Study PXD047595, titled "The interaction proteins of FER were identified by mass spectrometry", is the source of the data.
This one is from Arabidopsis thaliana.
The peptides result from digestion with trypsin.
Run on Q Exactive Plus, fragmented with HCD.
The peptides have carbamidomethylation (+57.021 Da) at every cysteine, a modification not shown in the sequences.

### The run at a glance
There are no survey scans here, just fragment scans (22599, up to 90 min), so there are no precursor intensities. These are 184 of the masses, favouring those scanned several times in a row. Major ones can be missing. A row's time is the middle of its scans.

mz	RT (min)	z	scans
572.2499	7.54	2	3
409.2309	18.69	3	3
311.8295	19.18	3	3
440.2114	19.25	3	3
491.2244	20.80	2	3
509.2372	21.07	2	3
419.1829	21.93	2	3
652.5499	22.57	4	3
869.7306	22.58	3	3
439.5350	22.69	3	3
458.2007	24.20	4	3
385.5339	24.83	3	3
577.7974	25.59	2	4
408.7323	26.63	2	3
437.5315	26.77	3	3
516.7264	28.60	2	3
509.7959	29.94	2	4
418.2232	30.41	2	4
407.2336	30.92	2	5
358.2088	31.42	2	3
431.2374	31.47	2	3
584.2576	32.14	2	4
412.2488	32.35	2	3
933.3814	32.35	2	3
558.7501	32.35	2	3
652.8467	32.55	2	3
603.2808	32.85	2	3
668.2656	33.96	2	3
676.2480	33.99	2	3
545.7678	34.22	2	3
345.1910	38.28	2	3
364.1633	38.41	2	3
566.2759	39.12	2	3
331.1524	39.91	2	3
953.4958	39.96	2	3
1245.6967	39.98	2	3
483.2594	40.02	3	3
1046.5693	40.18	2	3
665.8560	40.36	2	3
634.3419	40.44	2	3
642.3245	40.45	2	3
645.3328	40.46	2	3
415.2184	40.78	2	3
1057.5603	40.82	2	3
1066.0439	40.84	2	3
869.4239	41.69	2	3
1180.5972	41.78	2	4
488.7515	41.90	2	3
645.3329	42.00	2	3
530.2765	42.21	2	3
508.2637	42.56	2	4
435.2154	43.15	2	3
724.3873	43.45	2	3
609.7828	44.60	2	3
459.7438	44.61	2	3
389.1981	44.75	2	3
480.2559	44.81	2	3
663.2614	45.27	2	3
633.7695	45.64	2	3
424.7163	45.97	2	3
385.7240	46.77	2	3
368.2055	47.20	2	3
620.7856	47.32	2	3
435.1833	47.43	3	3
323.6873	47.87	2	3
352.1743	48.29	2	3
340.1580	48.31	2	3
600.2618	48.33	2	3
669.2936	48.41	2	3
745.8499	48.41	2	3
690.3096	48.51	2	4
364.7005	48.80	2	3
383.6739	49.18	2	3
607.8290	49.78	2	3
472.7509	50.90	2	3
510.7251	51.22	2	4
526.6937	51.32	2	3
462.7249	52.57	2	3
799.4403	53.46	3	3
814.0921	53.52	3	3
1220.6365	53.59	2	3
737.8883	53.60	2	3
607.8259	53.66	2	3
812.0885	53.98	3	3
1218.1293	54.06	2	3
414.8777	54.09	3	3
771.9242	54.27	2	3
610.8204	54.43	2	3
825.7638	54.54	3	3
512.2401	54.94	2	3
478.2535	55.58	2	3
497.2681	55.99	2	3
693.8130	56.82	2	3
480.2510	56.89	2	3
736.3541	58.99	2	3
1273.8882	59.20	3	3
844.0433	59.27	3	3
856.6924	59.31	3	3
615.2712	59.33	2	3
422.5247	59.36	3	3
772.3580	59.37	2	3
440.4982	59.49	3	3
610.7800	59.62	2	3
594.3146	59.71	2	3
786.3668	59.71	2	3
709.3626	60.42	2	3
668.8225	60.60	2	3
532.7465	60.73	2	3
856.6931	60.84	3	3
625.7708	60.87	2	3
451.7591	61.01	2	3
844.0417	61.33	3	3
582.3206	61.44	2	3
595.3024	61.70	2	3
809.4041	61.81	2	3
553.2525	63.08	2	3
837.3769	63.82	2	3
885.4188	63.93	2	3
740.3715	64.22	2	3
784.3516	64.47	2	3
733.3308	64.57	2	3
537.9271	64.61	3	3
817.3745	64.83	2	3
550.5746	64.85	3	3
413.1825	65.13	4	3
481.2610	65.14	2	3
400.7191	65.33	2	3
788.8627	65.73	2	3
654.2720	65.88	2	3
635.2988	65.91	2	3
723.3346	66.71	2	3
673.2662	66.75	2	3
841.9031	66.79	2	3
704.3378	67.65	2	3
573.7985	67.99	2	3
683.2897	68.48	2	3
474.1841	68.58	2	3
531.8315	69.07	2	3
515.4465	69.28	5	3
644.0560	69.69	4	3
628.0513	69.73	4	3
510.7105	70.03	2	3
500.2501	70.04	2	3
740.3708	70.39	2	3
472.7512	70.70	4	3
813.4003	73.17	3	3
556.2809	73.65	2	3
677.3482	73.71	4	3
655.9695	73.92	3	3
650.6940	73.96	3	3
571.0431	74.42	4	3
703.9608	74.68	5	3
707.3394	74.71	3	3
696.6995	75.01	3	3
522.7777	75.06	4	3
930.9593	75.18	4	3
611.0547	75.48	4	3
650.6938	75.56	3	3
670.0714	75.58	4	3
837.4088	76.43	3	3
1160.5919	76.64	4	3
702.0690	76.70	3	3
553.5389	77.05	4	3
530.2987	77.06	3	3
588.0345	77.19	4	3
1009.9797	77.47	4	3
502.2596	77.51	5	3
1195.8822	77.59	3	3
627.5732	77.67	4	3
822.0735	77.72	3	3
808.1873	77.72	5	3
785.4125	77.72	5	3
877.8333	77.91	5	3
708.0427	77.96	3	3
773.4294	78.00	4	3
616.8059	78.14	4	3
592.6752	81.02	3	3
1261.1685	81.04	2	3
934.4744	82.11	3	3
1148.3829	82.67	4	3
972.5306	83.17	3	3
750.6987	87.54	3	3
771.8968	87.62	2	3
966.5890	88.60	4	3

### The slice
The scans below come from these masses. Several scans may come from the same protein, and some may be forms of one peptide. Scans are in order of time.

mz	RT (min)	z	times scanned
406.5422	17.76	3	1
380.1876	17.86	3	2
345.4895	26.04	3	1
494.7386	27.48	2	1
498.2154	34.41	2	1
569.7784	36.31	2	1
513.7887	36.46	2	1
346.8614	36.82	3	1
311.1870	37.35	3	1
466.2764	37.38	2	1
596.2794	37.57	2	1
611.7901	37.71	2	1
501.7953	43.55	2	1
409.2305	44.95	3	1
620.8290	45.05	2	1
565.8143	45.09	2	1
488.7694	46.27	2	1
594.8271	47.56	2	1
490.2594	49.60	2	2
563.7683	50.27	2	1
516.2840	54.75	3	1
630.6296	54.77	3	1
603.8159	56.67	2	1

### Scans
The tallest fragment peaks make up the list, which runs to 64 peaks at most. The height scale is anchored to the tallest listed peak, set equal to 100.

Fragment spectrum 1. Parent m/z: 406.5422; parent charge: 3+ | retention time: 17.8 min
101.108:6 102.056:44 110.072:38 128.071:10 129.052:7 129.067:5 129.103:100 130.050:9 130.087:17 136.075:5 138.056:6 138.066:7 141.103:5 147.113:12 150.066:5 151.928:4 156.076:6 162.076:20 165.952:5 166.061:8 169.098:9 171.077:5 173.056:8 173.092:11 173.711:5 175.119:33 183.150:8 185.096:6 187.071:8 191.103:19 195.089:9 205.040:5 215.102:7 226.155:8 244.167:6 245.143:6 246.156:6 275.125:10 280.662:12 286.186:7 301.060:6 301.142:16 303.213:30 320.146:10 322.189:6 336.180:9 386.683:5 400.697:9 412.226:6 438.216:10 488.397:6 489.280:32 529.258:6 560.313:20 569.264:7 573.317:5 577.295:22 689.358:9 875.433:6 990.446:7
Proposed sequence: KVDGEEAGEKR
Reliability: 99%
Peaks accounted for:
| m/z | ion |
|---|---|
| 101.108 | a1 |
| 102.056 | immonium E |
| 175.119 | y1 |
| 245.143 | y4^2+ |
| 280.662 | y5^2+ |
| 286.186 | y2-NH3 |
| 303.213 | y2 |
| 336.180 | y6-H2O^2+ |
| 400.697 | y7-H2O^2+ |
| 438.216 | y8^2+ |
| 489.280 | y4 |
| 529.258 | b5 |
| 560.313 | y5 |
| 689.358 | y6 |
| 875.433 | y8 |
| 990.446 | y9 |

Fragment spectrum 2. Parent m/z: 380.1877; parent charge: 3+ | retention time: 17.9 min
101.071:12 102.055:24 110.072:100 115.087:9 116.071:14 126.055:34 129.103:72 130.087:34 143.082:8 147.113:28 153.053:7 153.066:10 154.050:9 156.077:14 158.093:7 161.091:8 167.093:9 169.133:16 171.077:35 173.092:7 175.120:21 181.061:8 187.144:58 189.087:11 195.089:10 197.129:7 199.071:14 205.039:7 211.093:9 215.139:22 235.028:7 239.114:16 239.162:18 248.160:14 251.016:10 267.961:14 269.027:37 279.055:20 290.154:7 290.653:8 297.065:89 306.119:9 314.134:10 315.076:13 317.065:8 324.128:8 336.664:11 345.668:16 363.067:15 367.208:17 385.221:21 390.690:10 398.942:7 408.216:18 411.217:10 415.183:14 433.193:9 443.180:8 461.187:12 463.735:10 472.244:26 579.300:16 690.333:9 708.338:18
Proposed sequence: ESTLEGHHTK
Reliability: 99%
Peaks accounted for:
| m/z | ion |
|---|---|
| 102.055 | a1 |
| 110.072 | immonium H |
| 116.071 | y2-NH3^2+ |
| 129.103 | y1-H2O |
| 130.087 | y1-NH3 |
| 147.113 | y1 |
| 189.087 | a2 |
| 199.071 | b2-H2O |
| 248.160 | y2 |
| 290.154 | y5^2+ |
| 306.119 | internal EGH-H2O |
| 324.128 | internal EGH |
| 345.668 | y6-H2O^2+ |
| 367.208 | y3-H2O |
| 385.221 | y3 |
| 411.217 | y7^2+ |
| 433.193 | internal GHHT |
| 461.187 | internal EGHH |
| 579.300 | y5 |
| 690.333 | y6-H2O |
| 708.338 | y6 |

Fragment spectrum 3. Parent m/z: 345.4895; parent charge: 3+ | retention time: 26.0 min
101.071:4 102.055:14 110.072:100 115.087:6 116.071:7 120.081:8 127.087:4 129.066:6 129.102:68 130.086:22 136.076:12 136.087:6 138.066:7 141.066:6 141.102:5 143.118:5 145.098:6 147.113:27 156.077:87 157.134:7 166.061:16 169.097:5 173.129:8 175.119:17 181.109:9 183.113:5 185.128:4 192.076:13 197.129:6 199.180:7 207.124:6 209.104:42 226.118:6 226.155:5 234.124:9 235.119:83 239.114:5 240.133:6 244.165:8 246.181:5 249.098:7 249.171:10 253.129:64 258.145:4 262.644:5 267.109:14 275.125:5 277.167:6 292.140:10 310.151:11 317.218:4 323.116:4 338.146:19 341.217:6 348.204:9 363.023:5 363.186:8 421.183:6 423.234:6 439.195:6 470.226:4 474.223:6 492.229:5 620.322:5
Proposed sequence: TAHEIDDPH
Reliability: 95%
Peaks accounted for:
| m/z | ion |
|---|---|
| 102.055 | immonium E |
| 110.072 | immonium H |
| 138.066 | y1-H2O |
| 145.098 | a2 |
| 156.077 | y1 |
| 235.119 | y2-H2O |
| 253.129 | y2 |
| 292.140 | b3-H2O |
| 310.151 | b3 |
| 338.146 | internal AHE |
| 421.183 | b4-H2O |
| 439.195 | b4 |

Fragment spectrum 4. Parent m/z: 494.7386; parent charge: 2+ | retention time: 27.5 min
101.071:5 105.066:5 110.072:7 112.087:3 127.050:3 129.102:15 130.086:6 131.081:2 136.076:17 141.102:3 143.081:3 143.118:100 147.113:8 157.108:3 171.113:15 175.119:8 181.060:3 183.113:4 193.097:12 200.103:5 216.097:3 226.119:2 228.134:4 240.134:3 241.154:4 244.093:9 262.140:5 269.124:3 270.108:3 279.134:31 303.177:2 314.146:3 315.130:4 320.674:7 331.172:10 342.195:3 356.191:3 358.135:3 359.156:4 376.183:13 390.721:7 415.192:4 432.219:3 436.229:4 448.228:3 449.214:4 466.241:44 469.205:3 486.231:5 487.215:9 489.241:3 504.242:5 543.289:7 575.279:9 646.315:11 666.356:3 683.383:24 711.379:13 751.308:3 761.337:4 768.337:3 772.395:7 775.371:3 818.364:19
Proposed sequence: GIGDAAQNDK
Reliability: 99%
Peaks accounted for:
| m/z | ion |
|---|---|
| 101.071 | immonium Q |
| 129.102 | y1-H2O |
| 130.086 | y1-NH3 |
| 143.081 | internal AA |
| 143.118 | a2 |
| 147.113 | y1 |
| 171.113 | b2 |
| 200.103 | internal AQ |
| 228.134 | b3 |
| 244.093 | internal GDA |
| 262.140 | y2 |
| 279.134 | y5-H2O^2+ |
| 314.146 | internal AQN |
| 315.130 | internal GDAA |
| 358.135 | internal QND |
| 359.156 | y3-NH3 |
| 376.183 | y3 |
| 486.231 | y4-H2O |
| 487.215 | y4-NH3 |
| 504.242 | y4 |
| 575.279 | y5 |
| 646.315 | y6 |
| 761.337 | y7 |
| 818.364 | y8 |

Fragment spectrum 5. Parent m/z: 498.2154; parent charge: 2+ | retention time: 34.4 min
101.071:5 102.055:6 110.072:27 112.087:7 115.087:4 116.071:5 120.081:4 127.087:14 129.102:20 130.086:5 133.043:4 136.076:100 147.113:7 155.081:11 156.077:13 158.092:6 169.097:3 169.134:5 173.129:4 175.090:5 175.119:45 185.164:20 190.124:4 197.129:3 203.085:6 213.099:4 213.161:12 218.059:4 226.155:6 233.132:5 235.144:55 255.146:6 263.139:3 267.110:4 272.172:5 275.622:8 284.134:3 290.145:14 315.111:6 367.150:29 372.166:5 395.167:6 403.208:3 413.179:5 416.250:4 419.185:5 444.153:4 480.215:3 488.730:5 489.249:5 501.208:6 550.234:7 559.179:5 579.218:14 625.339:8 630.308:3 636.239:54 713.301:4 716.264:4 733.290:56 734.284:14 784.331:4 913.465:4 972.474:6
Proposed sequence: YVPGCEDR
Reliability: 99%
Peaks accounted for:
| m/z | ion |
|---|---|
| 102.055 | immonium E |
| 112.087 | immonium R-NH3 |
| 127.087 | internal PG-CO |
| 133.043 | immonium C(cam) |
| 136.076 | immonium Y |
| 155.081 | internal PG |
| 158.092 | y1-NH3 |
| 169.134 | internal VP-CO |
| 175.119 | y1 |
| 197.129 | internal VP |
| 218.059 | internal GC |
| 235.144 | a2 |
| 263.139 | b2 |
| 290.145 | y2 |
| 315.111 | internal PGC |
| 367.150 | y6^2+ |
| 419.185 | y3 |
| 444.153 | internal PGCE |
| 559.179 | internal PGCED |
| 579.218 | y4 |
| 636.239 | y5 |
| 716.264 | y6-NH3 |
| 733.290 | y6 |

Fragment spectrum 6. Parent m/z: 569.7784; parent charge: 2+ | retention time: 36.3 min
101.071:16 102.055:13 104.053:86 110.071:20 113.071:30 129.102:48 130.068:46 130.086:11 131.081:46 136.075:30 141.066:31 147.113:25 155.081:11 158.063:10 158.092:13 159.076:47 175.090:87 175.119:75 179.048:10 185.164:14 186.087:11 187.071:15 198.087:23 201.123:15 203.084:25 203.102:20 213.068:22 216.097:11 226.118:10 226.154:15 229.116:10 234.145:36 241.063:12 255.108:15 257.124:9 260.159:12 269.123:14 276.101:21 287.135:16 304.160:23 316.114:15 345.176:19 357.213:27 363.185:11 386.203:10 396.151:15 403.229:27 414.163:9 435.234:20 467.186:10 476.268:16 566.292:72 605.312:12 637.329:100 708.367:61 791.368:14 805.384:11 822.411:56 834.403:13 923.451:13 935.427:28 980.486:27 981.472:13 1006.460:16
Proposed sequence: GTGTNAAYVER
Reliability: 99%
Peaks accounted for:
| m/z | ion |
|---|---|
| 102.055 | immonium E |
| 131.081 | a2 |
| 136.075 | immonium Y |
| 141.066 | b2-H2O |
| 158.092 | y1-NH3 |
| 159.076 | b2 |
| 175.119 | y1 |
| 186.087 | internal NA |
| 198.087 | b3-H2O |
| 201.123 | internal VE-CO |
| 216.097 | b3 |
| 229.116 | internal VE |
| 257.124 | internal NAA |
| 287.135 | y2-NH3 |
| 304.160 | y2 |
| 386.203 | y3-NH3 |
| 403.229 | y3 |
| 414.163 | b5-NH3 |
| 566.292 | y4 |
| 637.329 | y5 |
| 708.367 | y6 |
| 805.384 | y7-NH3 |
| 822.411 | y7 |
| 923.451 | y8 |
| 980.486 | y9 |

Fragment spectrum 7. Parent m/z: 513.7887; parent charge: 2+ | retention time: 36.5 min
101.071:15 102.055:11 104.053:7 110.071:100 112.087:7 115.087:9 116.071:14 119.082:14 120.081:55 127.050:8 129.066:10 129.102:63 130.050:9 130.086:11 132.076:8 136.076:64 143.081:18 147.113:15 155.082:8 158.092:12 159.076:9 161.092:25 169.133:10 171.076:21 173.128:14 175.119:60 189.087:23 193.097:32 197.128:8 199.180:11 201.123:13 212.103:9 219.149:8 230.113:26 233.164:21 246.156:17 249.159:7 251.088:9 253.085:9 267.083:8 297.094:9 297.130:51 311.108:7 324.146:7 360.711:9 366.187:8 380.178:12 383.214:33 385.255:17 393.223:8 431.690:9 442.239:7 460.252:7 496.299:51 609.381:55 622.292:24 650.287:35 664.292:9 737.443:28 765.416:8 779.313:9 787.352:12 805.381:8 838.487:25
Proposed sequence: TSTQLLHAR
Reliability: 99%
Peaks accounted for:
| m/z | ion |
|---|---|
| 101.071 | immonium Q |
| 110.071 | immonium H |
| 112.087 | immonium R-NH3 |
| 158.092 | y1-NH3 |
| 161.092 | a2 |
| 171.076 | b2-H2O |
| 175.119 | y1 |
| 189.087 | b2 |
| 246.156 | y2 |
| 360.711 | y6-NH3^2+ |
| 366.187 | y3-NH3 |
| 383.214 | y3 |
| 496.299 | y4 |
| 609.381 | y5 |
| 737.443 | y6 |
| 838.487 | y7 |

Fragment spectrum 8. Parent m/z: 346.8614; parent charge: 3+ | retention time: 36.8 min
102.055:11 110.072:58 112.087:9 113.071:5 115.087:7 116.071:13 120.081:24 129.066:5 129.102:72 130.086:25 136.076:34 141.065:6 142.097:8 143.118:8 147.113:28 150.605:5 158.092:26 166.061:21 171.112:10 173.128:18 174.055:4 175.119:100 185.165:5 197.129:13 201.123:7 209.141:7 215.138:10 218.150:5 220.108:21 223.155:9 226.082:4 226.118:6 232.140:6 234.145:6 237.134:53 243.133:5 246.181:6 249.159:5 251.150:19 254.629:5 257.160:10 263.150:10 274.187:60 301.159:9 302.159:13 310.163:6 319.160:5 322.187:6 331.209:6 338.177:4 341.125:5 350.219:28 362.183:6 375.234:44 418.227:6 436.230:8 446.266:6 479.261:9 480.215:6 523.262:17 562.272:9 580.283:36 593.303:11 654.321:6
Proposed sequence: VHLENATVR
Reliability: 99%
Peaks accounted for:
| m/z | ion |
|---|---|
| 102.055 | immonium E |
| 110.072 | immonium H |
| 112.087 | immonium R-NH3 |
| 158.092 | y1-NH3 |
| 173.128 | internal TV-CO |
| 175.119 | y1 |
| 201.123 | internal TV |
| 209.141 | a2 |
| 215.138 | internal LE-CO |
| 223.155 | internal HL-CO |
| 237.134 | b2 |
| 243.133 | internal LE |
| 251.150 | internal HL |
| 257.160 | y2-NH3 |
| 274.187 | y2 |
| 350.219 | b3 |
| 375.234 | y3 |
| 446.266 | y4 |
| 479.261 | b4 |
| 593.303 | b5 |

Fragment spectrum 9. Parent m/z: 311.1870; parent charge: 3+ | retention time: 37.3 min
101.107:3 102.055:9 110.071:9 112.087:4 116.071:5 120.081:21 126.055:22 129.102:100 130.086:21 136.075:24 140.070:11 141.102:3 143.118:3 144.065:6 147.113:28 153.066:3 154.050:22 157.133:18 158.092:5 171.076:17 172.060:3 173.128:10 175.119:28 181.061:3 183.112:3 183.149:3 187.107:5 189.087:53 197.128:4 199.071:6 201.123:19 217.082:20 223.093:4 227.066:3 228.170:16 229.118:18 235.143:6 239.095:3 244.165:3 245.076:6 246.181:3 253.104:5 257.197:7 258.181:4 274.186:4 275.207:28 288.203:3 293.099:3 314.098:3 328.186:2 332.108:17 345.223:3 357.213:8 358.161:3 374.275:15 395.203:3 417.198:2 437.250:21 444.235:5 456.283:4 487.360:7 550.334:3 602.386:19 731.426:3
Proposed sequence: LSEDIVKK
Reliability: 99%
Peaks accounted for:
| m/z | ion |
|---|---|
| 101.107 | immonium K |
| 102.055 | immonium E |
| 129.102 | y1-H2O |
| 130.086 | y1-NH3 |
| 147.113 | y1 |
| 173.128 | a2 |
| 183.112 | b2-H2O |
| 201.123 | b2 |
| 257.197 | y2-H2O |
| 258.181 | y2-NH3 |
| 275.207 | y2 |
| 314.098 | internal SED-H2O |
| 328.186 | internal DIV |
| 332.108 | internal SED |
| 357.213 | y6-H2O^2+ |
| 358.161 | internal EDI |
| 374.275 | y3 |
| 456.283 | internal DIVK |
| 487.360 | y4 |
| 602.386 | y5 |
| 731.426 | y6 |

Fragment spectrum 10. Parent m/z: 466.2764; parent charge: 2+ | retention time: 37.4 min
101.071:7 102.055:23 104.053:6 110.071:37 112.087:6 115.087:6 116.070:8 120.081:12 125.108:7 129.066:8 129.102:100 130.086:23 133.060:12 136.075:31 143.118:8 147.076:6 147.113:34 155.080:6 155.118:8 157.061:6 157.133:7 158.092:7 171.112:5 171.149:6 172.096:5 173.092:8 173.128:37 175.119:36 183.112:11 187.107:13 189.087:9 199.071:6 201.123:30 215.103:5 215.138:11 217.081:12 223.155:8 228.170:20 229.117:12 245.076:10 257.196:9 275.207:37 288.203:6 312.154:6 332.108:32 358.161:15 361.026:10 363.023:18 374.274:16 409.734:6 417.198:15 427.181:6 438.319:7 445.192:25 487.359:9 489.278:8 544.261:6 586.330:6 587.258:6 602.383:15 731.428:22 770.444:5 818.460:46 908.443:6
The same neutral mass as scan 9, at another charge and at about the same time. Recurring here: that scan's b2, y1, y2, y3, y4, y5 and y6.
Proposed sequence: LSEDIVKK
Reliability: 99%
Peaks accounted for:
| m/z | ion |
|---|---|
| 102.055 | immonium E |
| 129.102 | y1-H2O |
| 130.086 | y1-NH3 |
| 147.113 | y1 |
| 173.128 | a2 |
| 183.112 | b2-H2O |
| 201.123 | b2 |
| 257.196 | y2-H2O |
| 275.207 | y2 |
| 312.154 | b3-H2O |
| 332.108 | internal SED |
| 358.161 | internal EDI |
| 374.274 | y3 |
| 409.734 | y7^2+ |
| 417.198 | a4 |
| 427.181 | b4-H2O |
| 445.192 | b4 |
| 487.359 | y4 |
| 602.383 | y5 |
| 731.428 | y6 |
| 818.460 | y7 |

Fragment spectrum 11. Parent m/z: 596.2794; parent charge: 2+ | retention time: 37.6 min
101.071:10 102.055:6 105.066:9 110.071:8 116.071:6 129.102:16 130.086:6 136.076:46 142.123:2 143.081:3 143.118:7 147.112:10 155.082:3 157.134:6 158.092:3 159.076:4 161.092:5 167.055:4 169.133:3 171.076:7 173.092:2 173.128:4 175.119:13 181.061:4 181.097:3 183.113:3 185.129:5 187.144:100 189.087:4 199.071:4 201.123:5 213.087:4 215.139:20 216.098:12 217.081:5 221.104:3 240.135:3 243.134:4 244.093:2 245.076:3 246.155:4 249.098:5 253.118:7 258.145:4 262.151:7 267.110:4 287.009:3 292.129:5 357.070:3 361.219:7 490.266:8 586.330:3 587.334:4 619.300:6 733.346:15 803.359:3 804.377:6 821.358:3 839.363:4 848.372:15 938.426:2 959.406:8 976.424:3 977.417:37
Proposed sequence: TLEDNEEVSR
Reliability: 99%
Peaks accounted for:
| m/z | ion |
|---|---|
| 102.055 | immonium E |
| 158.092 | y1-NH3 |
| 175.119 | y1 |
| 187.144 | a2 |
| 215.139 | b2 |
| 216.098 | internal NE-CO |
| 217.081 | internal ED-CO |
| 243.134 | internal LE |
| 244.093 | internal NE |
| 245.076 | internal ED |
| 262.151 | y2 |
| 361.219 | y3 |
| 490.266 | y4 |
| 619.300 | y5 |
| 733.346 | y6 |
| 848.372 | y7 |
| 959.406 | y8-H2O |
| 977.417 | y8 |

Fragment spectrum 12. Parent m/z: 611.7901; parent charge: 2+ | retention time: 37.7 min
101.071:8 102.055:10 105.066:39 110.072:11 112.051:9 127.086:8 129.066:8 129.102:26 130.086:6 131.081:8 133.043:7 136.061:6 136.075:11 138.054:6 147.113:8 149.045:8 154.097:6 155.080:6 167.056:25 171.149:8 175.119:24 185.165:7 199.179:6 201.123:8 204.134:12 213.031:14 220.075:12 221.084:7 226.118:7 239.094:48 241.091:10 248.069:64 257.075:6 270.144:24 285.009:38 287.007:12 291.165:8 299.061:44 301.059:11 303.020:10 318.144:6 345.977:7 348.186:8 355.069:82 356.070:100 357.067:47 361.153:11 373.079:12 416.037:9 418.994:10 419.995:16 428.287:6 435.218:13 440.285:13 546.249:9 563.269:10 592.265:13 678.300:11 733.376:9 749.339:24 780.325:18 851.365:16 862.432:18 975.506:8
Proposed sequence: SCIIADQSGSGK
Reliability: 99%
Peaks accounted for:
| m/z | ion |
|---|---|
| 101.071 | immonium Q |
| 129.102 | y1-H2O |
| 130.086 | y1-NH3 |
| 133.043 | immonium C(cam) |
| 147.113 | y1 |
| 204.134 | y2 |
| 220.075 | a2 |
| 248.069 | b2 |
| 291.165 | y3 |
| 348.186 | y4 |
| 361.153 | b3 |
| 435.218 | y5 |
| 546.249 | y6-NH3 |
| 678.300 | y7 |
| 749.339 | y8 |
| 975.506 | y10 |

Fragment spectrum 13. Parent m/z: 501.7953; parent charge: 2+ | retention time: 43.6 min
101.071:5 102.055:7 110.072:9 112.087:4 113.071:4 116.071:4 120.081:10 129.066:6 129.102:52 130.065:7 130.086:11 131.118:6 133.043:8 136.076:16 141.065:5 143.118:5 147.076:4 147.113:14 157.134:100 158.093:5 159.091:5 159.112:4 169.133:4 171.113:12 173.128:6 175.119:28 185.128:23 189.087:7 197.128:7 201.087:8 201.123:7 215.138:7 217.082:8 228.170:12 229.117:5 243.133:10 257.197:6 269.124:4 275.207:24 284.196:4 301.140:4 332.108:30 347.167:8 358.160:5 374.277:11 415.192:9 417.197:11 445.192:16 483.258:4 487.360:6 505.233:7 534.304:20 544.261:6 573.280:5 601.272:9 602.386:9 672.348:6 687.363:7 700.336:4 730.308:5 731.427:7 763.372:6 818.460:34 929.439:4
Against scan 9, the neutral mass is about 71.04 Da heavier. Shared peaks include scan 9's y1, y2, y3, y4, y5 and y6.
Proposed sequence: ALSEDIVKK
Reliability: 99%
Peaks accounted for:
| m/z | ion |
|---|---|
| 102.055 | immonium E |
| 129.102 | y1-H2O |
| 130.086 | y1-NH3 |
| 147.113 | y1 |
| 157.134 | a2 |
| 185.128 | b2 |
| 257.197 | y2-H2O |
| 275.207 | y2 |
| 332.108 | internal SED |
| 358.160 | internal EDI |
| 374.277 | y3 |
| 445.192 | internal LSED |
| 487.360 | y4 |
| 602.386 | y5 |
| 731.427 | y6 |
| 818.460 | y7 |

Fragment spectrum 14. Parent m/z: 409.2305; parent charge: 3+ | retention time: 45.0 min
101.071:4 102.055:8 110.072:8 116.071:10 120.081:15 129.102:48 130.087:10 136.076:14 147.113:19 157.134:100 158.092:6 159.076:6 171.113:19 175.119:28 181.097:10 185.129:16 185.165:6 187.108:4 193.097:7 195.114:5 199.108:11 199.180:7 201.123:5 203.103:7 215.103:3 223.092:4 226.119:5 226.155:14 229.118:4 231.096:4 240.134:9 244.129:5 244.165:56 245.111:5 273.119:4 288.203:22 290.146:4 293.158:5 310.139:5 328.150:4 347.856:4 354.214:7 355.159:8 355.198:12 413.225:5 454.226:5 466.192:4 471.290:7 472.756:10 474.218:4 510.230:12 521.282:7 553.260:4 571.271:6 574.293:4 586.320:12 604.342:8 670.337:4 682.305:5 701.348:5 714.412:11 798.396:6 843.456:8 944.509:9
Proposed sequence: ALPTEKDVQPK
Reliability: 99%
Peaks accounted for:
| m/z | ion |
|---|---|
| 101.071 | immonium Q |
| 102.055 | immonium E |
| 129.102 | y1-H2O |
| 130.087 | y1-NH3 |
| 147.113 | y1 |
| 157.134 | a2 |
| 171.113 | internal PT-CO |
| 181.097 | internal PT-H2O |
| 185.129 | b2 |
| 187.108 | internal DV-CO |
| 199.108 | internal PT |
| 203.103 | internal TE-CO |
| 215.103 | internal DV |
| 226.119 | internal QP |
| 226.155 | y2-H2O |
| 231.096 | internal TE |
| 244.129 | internal KD |
| 244.165 | y2 |
| 310.139 | internal PTE-H2O |
| 328.150 | internal PTE |
| 347.856 | y9^3+ |
| 354.214 | y3-H2O |
| 355.198 | y3-NH3 |
| 413.225 | y7-H2O^2+ |
| 471.290 | y4 |
| 472.756 | y8^2+ |
| 474.218 | internal TEKD |
| 521.282 | y9^2+ |
| 571.271 | internal PTEKD |
| 586.320 | y5 |
| 670.337 | internal PTEKDV |
| 714.412 | y6 |
| 843.456 | y7 |
| 944.509 | y8 |

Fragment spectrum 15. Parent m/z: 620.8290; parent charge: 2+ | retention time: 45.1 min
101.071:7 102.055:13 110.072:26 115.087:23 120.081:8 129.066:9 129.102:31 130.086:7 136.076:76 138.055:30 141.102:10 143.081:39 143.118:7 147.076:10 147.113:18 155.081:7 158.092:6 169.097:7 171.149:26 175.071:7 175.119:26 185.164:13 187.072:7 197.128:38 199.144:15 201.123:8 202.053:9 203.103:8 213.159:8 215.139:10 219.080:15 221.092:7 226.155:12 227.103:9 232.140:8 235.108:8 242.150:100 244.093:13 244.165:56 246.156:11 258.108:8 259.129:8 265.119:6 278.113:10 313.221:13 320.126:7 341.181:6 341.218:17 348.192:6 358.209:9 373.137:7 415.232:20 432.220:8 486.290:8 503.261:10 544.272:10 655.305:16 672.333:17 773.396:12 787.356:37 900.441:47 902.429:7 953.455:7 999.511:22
Proposed sequence: AAVVIDQEGNPK
Reliability: 99%
Peaks accounted for:
| m/z | ion |
|---|---|
| 101.071 | immonium Q |
| 102.055 | immonium E |
| 115.087 | a2 |
| 129.102 | y1-H2O |
| 130.086 | y1-NH3 |
| 143.081 | b2 |
| 147.113 | y1 |
| 171.149 | internal VV-CO |
| 185.164 | internal VI-CO |
| 187.072 | internal EG |
| 199.144 | internal VV |
| 213.159 | internal VI |
| 226.155 | y2-H2O |
| 242.150 | b3 |
| 244.093 | internal DQ |
| 244.165 | y2 |
| 258.108 | internal QE |
| 313.221 | a4 |
| 341.181 | y3-NH3 |
| 341.218 | b4 |
| 358.209 | y3 |
| 373.137 | internal DQE |
| 415.232 | y4 |
| 544.272 | y5 |
| 655.305 | y6-NH3 |
| 672.333 | y6 |
| 787.356 | y7 |
| 900.441 | y8 |
| 999.511 | y9 |

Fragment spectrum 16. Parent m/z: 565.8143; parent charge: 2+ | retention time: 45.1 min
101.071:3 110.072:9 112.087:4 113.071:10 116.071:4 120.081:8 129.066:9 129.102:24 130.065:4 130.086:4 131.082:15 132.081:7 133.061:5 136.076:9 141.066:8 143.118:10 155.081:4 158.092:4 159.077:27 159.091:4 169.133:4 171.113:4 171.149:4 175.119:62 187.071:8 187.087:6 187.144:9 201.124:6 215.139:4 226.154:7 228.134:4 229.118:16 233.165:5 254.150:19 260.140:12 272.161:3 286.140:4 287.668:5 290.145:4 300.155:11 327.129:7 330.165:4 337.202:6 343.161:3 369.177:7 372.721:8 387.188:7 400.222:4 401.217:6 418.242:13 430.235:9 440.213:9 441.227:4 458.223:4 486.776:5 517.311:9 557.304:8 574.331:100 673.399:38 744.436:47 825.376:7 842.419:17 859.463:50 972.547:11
Proposed sequence: GTLDAVGVKDR
Reliability: 99%
Peaks accounted for:
| m/z | ion |
|---|---|
| 112.087 | immonium R-NH3 |
| 131.082 | a2 |
| 141.066 | b2-H2O |
| 143.118 | internal AV-CO |
| 158.092 | y1-NH3 |
| 159.077 | b2 |
| 171.113 | internal AV |
| 175.119 | y1 |
| 187.071 | internal DA |
| 187.144 | internal TL-CO |
| 201.124 | internal LD-CO |
| 215.139 | internal TL |
| 228.134 | internal AVG |
| 229.118 | internal LD |
| 254.150 | b3-H2O |
| 272.161 | b3 |
| 286.140 | internal DAV |
| 287.668 | y5^2+ |
| 290.145 | y2 |
| 300.155 | internal LDA |
| 330.165 | internal TLD |
| 337.202 | y6^2+ |
| 343.161 | internal DAVG |
| 369.177 | b4-H2O |
| 372.721 | y7^2+ |
| 387.188 | b4 |
| 400.222 | internal GVKD |
| 401.217 | y3-NH3 |
| 418.242 | y3 |
| 430.235 | y8^2+ |
| 440.213 | b5-H2O |
| 458.223 | b5 |
| 486.776 | y9^2+ |
| 517.311 | y4 |
| 557.304 | p-NH3^2+ |
| 574.331 | y5 |
| 673.399 | y6 |
| 744.436 | y7 |
| 859.463 | y8 |
| 972.547 | y9 |

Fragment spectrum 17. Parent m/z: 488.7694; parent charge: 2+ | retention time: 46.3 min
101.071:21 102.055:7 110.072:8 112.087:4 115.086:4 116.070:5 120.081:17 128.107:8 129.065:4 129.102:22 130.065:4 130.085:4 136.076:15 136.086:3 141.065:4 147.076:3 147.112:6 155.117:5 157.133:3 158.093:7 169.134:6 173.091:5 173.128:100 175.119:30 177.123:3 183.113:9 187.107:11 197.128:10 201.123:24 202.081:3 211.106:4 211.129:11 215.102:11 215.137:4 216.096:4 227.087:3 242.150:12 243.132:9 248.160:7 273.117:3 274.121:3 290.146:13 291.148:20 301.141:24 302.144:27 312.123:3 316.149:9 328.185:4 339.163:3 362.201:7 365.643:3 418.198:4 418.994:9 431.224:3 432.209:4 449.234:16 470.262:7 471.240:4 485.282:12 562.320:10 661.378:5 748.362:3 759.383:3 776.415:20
Proposed sequence: TVDVLSNTK
Reliability: 99%
Peaks accounted for:
| m/z | ion |
|---|---|
| 129.102 | y1-H2O |
| 130.085 | y1-NH3 |
| 147.112 | y1 |
| 173.128 | a2 |
| 183.113 | b2-H2O |
| 201.123 | b2 |
| 248.160 | y2 |
| 316.149 | b3 |
| 328.185 | internal DVL |
| 362.201 | y3 |
| 431.224 | y4-H2O |
| 432.209 | y4-NH3 |
| 449.234 | y4 |
| 562.320 | y5 |
| 759.383 | y7-NH3 |
| 776.415 | y7 |

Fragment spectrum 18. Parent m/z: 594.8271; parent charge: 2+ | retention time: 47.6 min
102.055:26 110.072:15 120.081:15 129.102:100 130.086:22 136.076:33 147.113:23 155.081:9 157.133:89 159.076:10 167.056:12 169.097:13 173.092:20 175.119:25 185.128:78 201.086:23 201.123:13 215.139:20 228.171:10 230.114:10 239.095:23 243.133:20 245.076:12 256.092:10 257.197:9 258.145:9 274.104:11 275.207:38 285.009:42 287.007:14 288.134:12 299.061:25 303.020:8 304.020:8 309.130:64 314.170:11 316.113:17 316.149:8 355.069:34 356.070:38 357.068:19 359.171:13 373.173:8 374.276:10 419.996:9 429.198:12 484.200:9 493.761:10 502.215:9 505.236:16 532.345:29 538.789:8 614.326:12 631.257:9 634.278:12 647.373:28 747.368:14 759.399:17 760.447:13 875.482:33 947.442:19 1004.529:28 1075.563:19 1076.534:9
Proposed sequence: LAEDIDSAVKK
Reliability: 99%
Peaks accounted for:
| m/z | ion |
|---|---|
| 102.055 | immonium E |
| 129.102 | y1-H2O |
| 130.086 | y1-NH3 |
| 147.113 | y1 |
| 157.133 | a2 |
| 185.128 | b2 |
| 256.092 | internal DSA-H2O |
| 257.197 | y2-H2O |
| 258.145 | internal SAV |
| 274.104 | internal DSA |
| 275.207 | y2 |
| 314.170 | b3 |
| 316.113 | internal AED |
| 316.149 | internal IDS |
| 373.173 | internal DSAV |
| 374.276 | y3 |
| 429.198 | b4 |
| 493.761 | y9-H2O^2+ |
| 532.345 | y5 |
| 647.373 | y6 |
| 875.482 | y8 |
| 1004.529 | y9 |
| 1075.563 | y10 |

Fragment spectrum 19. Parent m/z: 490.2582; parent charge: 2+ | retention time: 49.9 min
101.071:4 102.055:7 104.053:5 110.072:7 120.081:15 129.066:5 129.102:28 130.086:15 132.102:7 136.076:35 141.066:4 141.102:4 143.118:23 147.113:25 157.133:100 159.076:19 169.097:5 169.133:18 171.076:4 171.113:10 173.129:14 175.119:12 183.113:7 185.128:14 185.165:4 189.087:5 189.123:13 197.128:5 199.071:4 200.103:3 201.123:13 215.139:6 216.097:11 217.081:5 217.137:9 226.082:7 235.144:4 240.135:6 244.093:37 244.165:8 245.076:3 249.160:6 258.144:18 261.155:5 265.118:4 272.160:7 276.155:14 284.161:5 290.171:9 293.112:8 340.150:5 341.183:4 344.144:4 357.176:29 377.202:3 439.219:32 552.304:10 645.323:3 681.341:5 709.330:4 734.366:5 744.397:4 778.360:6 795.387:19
Proposed sequence: AINEIYEK
Reliability: 99%
Peaks accounted for:
| m/z | ion |
|---|---|
| 102.055 | immonium E |
| 129.102 | y1-H2O |
| 130.086 | y1-NH3 |
| 136.076 | immonium Y |
| 147.113 | y1 |
| 157.133 | a2 |
| 185.128 | b2 |
| 258.144 | y2-H2O |
| 276.155 | y2 |
| 357.176 | internal INE |
| 439.219 | y3 |
| 552.304 | y4 |
| 681.341 | y5 |
| 778.360 | y6-NH3 |
| 795.387 | y6 |

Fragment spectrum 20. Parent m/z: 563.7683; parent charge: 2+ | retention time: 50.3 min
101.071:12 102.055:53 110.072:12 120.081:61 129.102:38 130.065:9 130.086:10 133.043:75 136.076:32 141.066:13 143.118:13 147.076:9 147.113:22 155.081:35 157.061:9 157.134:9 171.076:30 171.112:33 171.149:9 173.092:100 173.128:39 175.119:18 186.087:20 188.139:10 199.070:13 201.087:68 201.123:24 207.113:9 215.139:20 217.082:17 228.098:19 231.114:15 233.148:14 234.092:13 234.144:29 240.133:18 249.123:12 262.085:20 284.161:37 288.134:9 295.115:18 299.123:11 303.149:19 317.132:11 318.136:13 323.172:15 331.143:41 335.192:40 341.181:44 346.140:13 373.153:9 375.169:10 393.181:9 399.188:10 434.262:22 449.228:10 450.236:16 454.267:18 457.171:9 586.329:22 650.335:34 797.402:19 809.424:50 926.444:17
Proposed sequence: AEEFSEVTSK
Reliability: 99%
Peaks accounted for:
| m/z | ion |
|---|---|
| 102.055 | immonium E |
| 120.081 | immonium F |
| 129.102 | y1-H2O |
| 130.086 | y1-NH3 |
| 147.113 | y1 |
| 173.092 | a2 |
| 201.087 | b2 |
| 234.144 | y2 |
| 335.192 | y3 |
| 434.262 | y4 |
| 650.335 | y6 |
| 797.402 | y7 |
| 926.444 | y8 |

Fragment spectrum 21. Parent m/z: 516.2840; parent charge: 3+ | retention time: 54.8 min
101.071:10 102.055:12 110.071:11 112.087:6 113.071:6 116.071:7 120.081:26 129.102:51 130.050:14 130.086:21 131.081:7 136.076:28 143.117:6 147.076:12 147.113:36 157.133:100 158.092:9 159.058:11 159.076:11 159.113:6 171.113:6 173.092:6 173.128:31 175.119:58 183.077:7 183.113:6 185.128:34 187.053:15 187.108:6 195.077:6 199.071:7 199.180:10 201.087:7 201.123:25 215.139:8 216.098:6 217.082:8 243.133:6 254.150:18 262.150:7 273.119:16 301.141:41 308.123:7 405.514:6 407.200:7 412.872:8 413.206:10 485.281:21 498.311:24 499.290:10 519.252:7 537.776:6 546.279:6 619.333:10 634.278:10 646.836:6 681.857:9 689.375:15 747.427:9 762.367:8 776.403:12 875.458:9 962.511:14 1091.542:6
Proposed sequence: ALASLESQKEETIK
Reliability: 80%
Other candidates: another sequence or form, probability 20%
Peaks accounted for:
| m/z | ion |
|---|---|
| 101.071 | immonium Q |
| 102.055 | immonium E |
| 129.102 | y1-H2O |
| 130.086 | y1-NH3 |
| 147.113 | y1 |
| 157.133 | a2 |
| 185.128 | b2 |
| 537.776 | y9-NH3^2+ |
| 546.279 | y9^2+ |
| 619.333 | y5 |
| 681.857 | y12^2+ |
| 747.427 | y6 |
| 962.511 | y8 |
| 1091.542 | y9 |

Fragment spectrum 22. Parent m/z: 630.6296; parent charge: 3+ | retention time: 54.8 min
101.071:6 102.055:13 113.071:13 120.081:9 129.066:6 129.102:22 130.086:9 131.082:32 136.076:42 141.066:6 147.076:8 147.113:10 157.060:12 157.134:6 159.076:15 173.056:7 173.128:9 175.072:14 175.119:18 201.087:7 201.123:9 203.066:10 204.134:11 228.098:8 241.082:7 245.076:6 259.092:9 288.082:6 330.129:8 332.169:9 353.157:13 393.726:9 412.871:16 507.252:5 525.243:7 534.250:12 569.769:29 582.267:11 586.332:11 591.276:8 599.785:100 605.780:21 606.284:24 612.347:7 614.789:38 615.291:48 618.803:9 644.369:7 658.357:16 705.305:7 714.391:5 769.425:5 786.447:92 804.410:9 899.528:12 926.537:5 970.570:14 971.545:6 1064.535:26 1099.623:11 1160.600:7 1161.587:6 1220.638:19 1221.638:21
Proposed sequence: ASSDGDEEEAIPLRSEGK
Reliability: 90%
Peaks accounted for:
| m/z | ion |
|---|---|
| 102.055 | immonium E |
| 129.102 | y1-H2O |
| 130.086 | y1-NH3 |
| 131.082 | a2 |
| 141.066 | b2-H2O |
| 147.113 | y1 |
| 159.076 | b2 |
| 204.134 | y2 |
| 228.098 | b3-H2O |
| 288.082 | internal DGD |
| 330.129 | internal EEA |
| 393.726 | y7^2+ |
| 769.425 | y7-NH3 |
| 786.447 | y7 |
| 899.528 | y8 |
| 970.570 | y9 |

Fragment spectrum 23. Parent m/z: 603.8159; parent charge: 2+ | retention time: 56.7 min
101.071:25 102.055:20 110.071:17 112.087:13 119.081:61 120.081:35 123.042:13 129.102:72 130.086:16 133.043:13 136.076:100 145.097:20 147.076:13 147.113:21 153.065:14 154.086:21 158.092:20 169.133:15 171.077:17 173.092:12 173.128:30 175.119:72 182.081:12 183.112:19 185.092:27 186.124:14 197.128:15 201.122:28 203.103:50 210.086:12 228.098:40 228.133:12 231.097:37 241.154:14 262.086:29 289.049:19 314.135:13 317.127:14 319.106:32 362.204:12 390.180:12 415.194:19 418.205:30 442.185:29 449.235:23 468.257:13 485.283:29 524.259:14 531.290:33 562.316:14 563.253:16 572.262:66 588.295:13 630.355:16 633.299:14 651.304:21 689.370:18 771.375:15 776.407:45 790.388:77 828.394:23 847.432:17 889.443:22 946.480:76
Relative to scan 17, the neutral mass is about 230.09 Da heavier. Shared peaks include that scan's y1, y3, y4, y5 and y7.
Proposed sequence: TETVDVLSNTK
Reliability: 90%
Peaks accounted for:
| m/z | ion |
|---|---|
| 102.055 | immonium E |
| 129.102 | y1-H2O |
| 130.086 | y1-NH3 |
| 147.113 | y1 |
| 203.103 | a2 |
| 231.097 | b2 |
| 314.135 | b3-H2O |
| 362.204 | y3 |
| 449.235 | y4 |
| 562.316 | y5 |
| 776.407 | y7 |

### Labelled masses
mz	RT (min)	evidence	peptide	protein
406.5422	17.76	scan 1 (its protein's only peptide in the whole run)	KVDGEEAGEKR	REC3 (rests on one peptide)
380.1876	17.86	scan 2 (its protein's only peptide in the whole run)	ESTLEGHHTK	COX3 (rests on one peptide)
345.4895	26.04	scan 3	TAHEIDDPH	MLP423
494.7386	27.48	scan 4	GIGDAAQNDK	RPL5
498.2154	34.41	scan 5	YVPGCEDR	BGLU21
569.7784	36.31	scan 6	GTGTNAAYVER	HXK1 (or a close relative)
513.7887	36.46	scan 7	TSTQLLHAR	ANN1
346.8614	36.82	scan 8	VHLENATVR	At4g34450
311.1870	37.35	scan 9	LSEDIVKK	PDE334
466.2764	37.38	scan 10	LSEDIVKK	PDE334
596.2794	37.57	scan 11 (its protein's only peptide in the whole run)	TLEDNEEVSR	HISN2 (rests on one peptide)
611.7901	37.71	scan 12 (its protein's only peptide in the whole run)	SCIIADQSGSGK	RH50 (rests on one peptide)
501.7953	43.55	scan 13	ALSEDIVKK	PDE334
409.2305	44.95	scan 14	ALPTEKDVQPK	RPL18AB
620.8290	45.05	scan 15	AAVVIDQEGNPK	rpl14
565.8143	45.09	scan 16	GTLDAVGVKDR	rps12-A
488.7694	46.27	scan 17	TVDVLSNTK	NTRC
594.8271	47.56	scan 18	LAEDIDSAVKK	FTSH2
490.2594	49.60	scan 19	AINEIYEK	RPL18AB
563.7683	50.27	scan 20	AEEFSEVTSK	At4g34450
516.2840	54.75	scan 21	ALASLESQKEETIK (uncertain)	PDE334, if the peptide is right
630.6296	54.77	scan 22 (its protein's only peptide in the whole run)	ASSDGDEEEAIPLRSEGK	At5g16150 (rests on one peptide)
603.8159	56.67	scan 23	TETVDVLSNTK	NTRC

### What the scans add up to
- Scans 8 and 20: 2 peptides of Coatomer subunit gamma (At4g34450, Q0WW26). These scans cover residues 485-493 and 694-703 of its 886 residues.
- Scans 9, 10 and 13: 2 peptides of AT4g32260/F10M6_100 (PDE334, Q42139). These scans cover residues 207-215 of its 219 residues. Scan 21 may belong here too.
- Scans 14 and 19: 2 peptides of Large ribosomal subunit protein eL20y (RPL18AB, P51418). These scans cover residues 15-25 and 62-69 of its 178 residues.
- Scans 17 and 23: 2 peptides of NADPH-dependent thioredoxin reductase 3 (NTRC, O22229). These scans cover residues 286-296 of its 529 residues.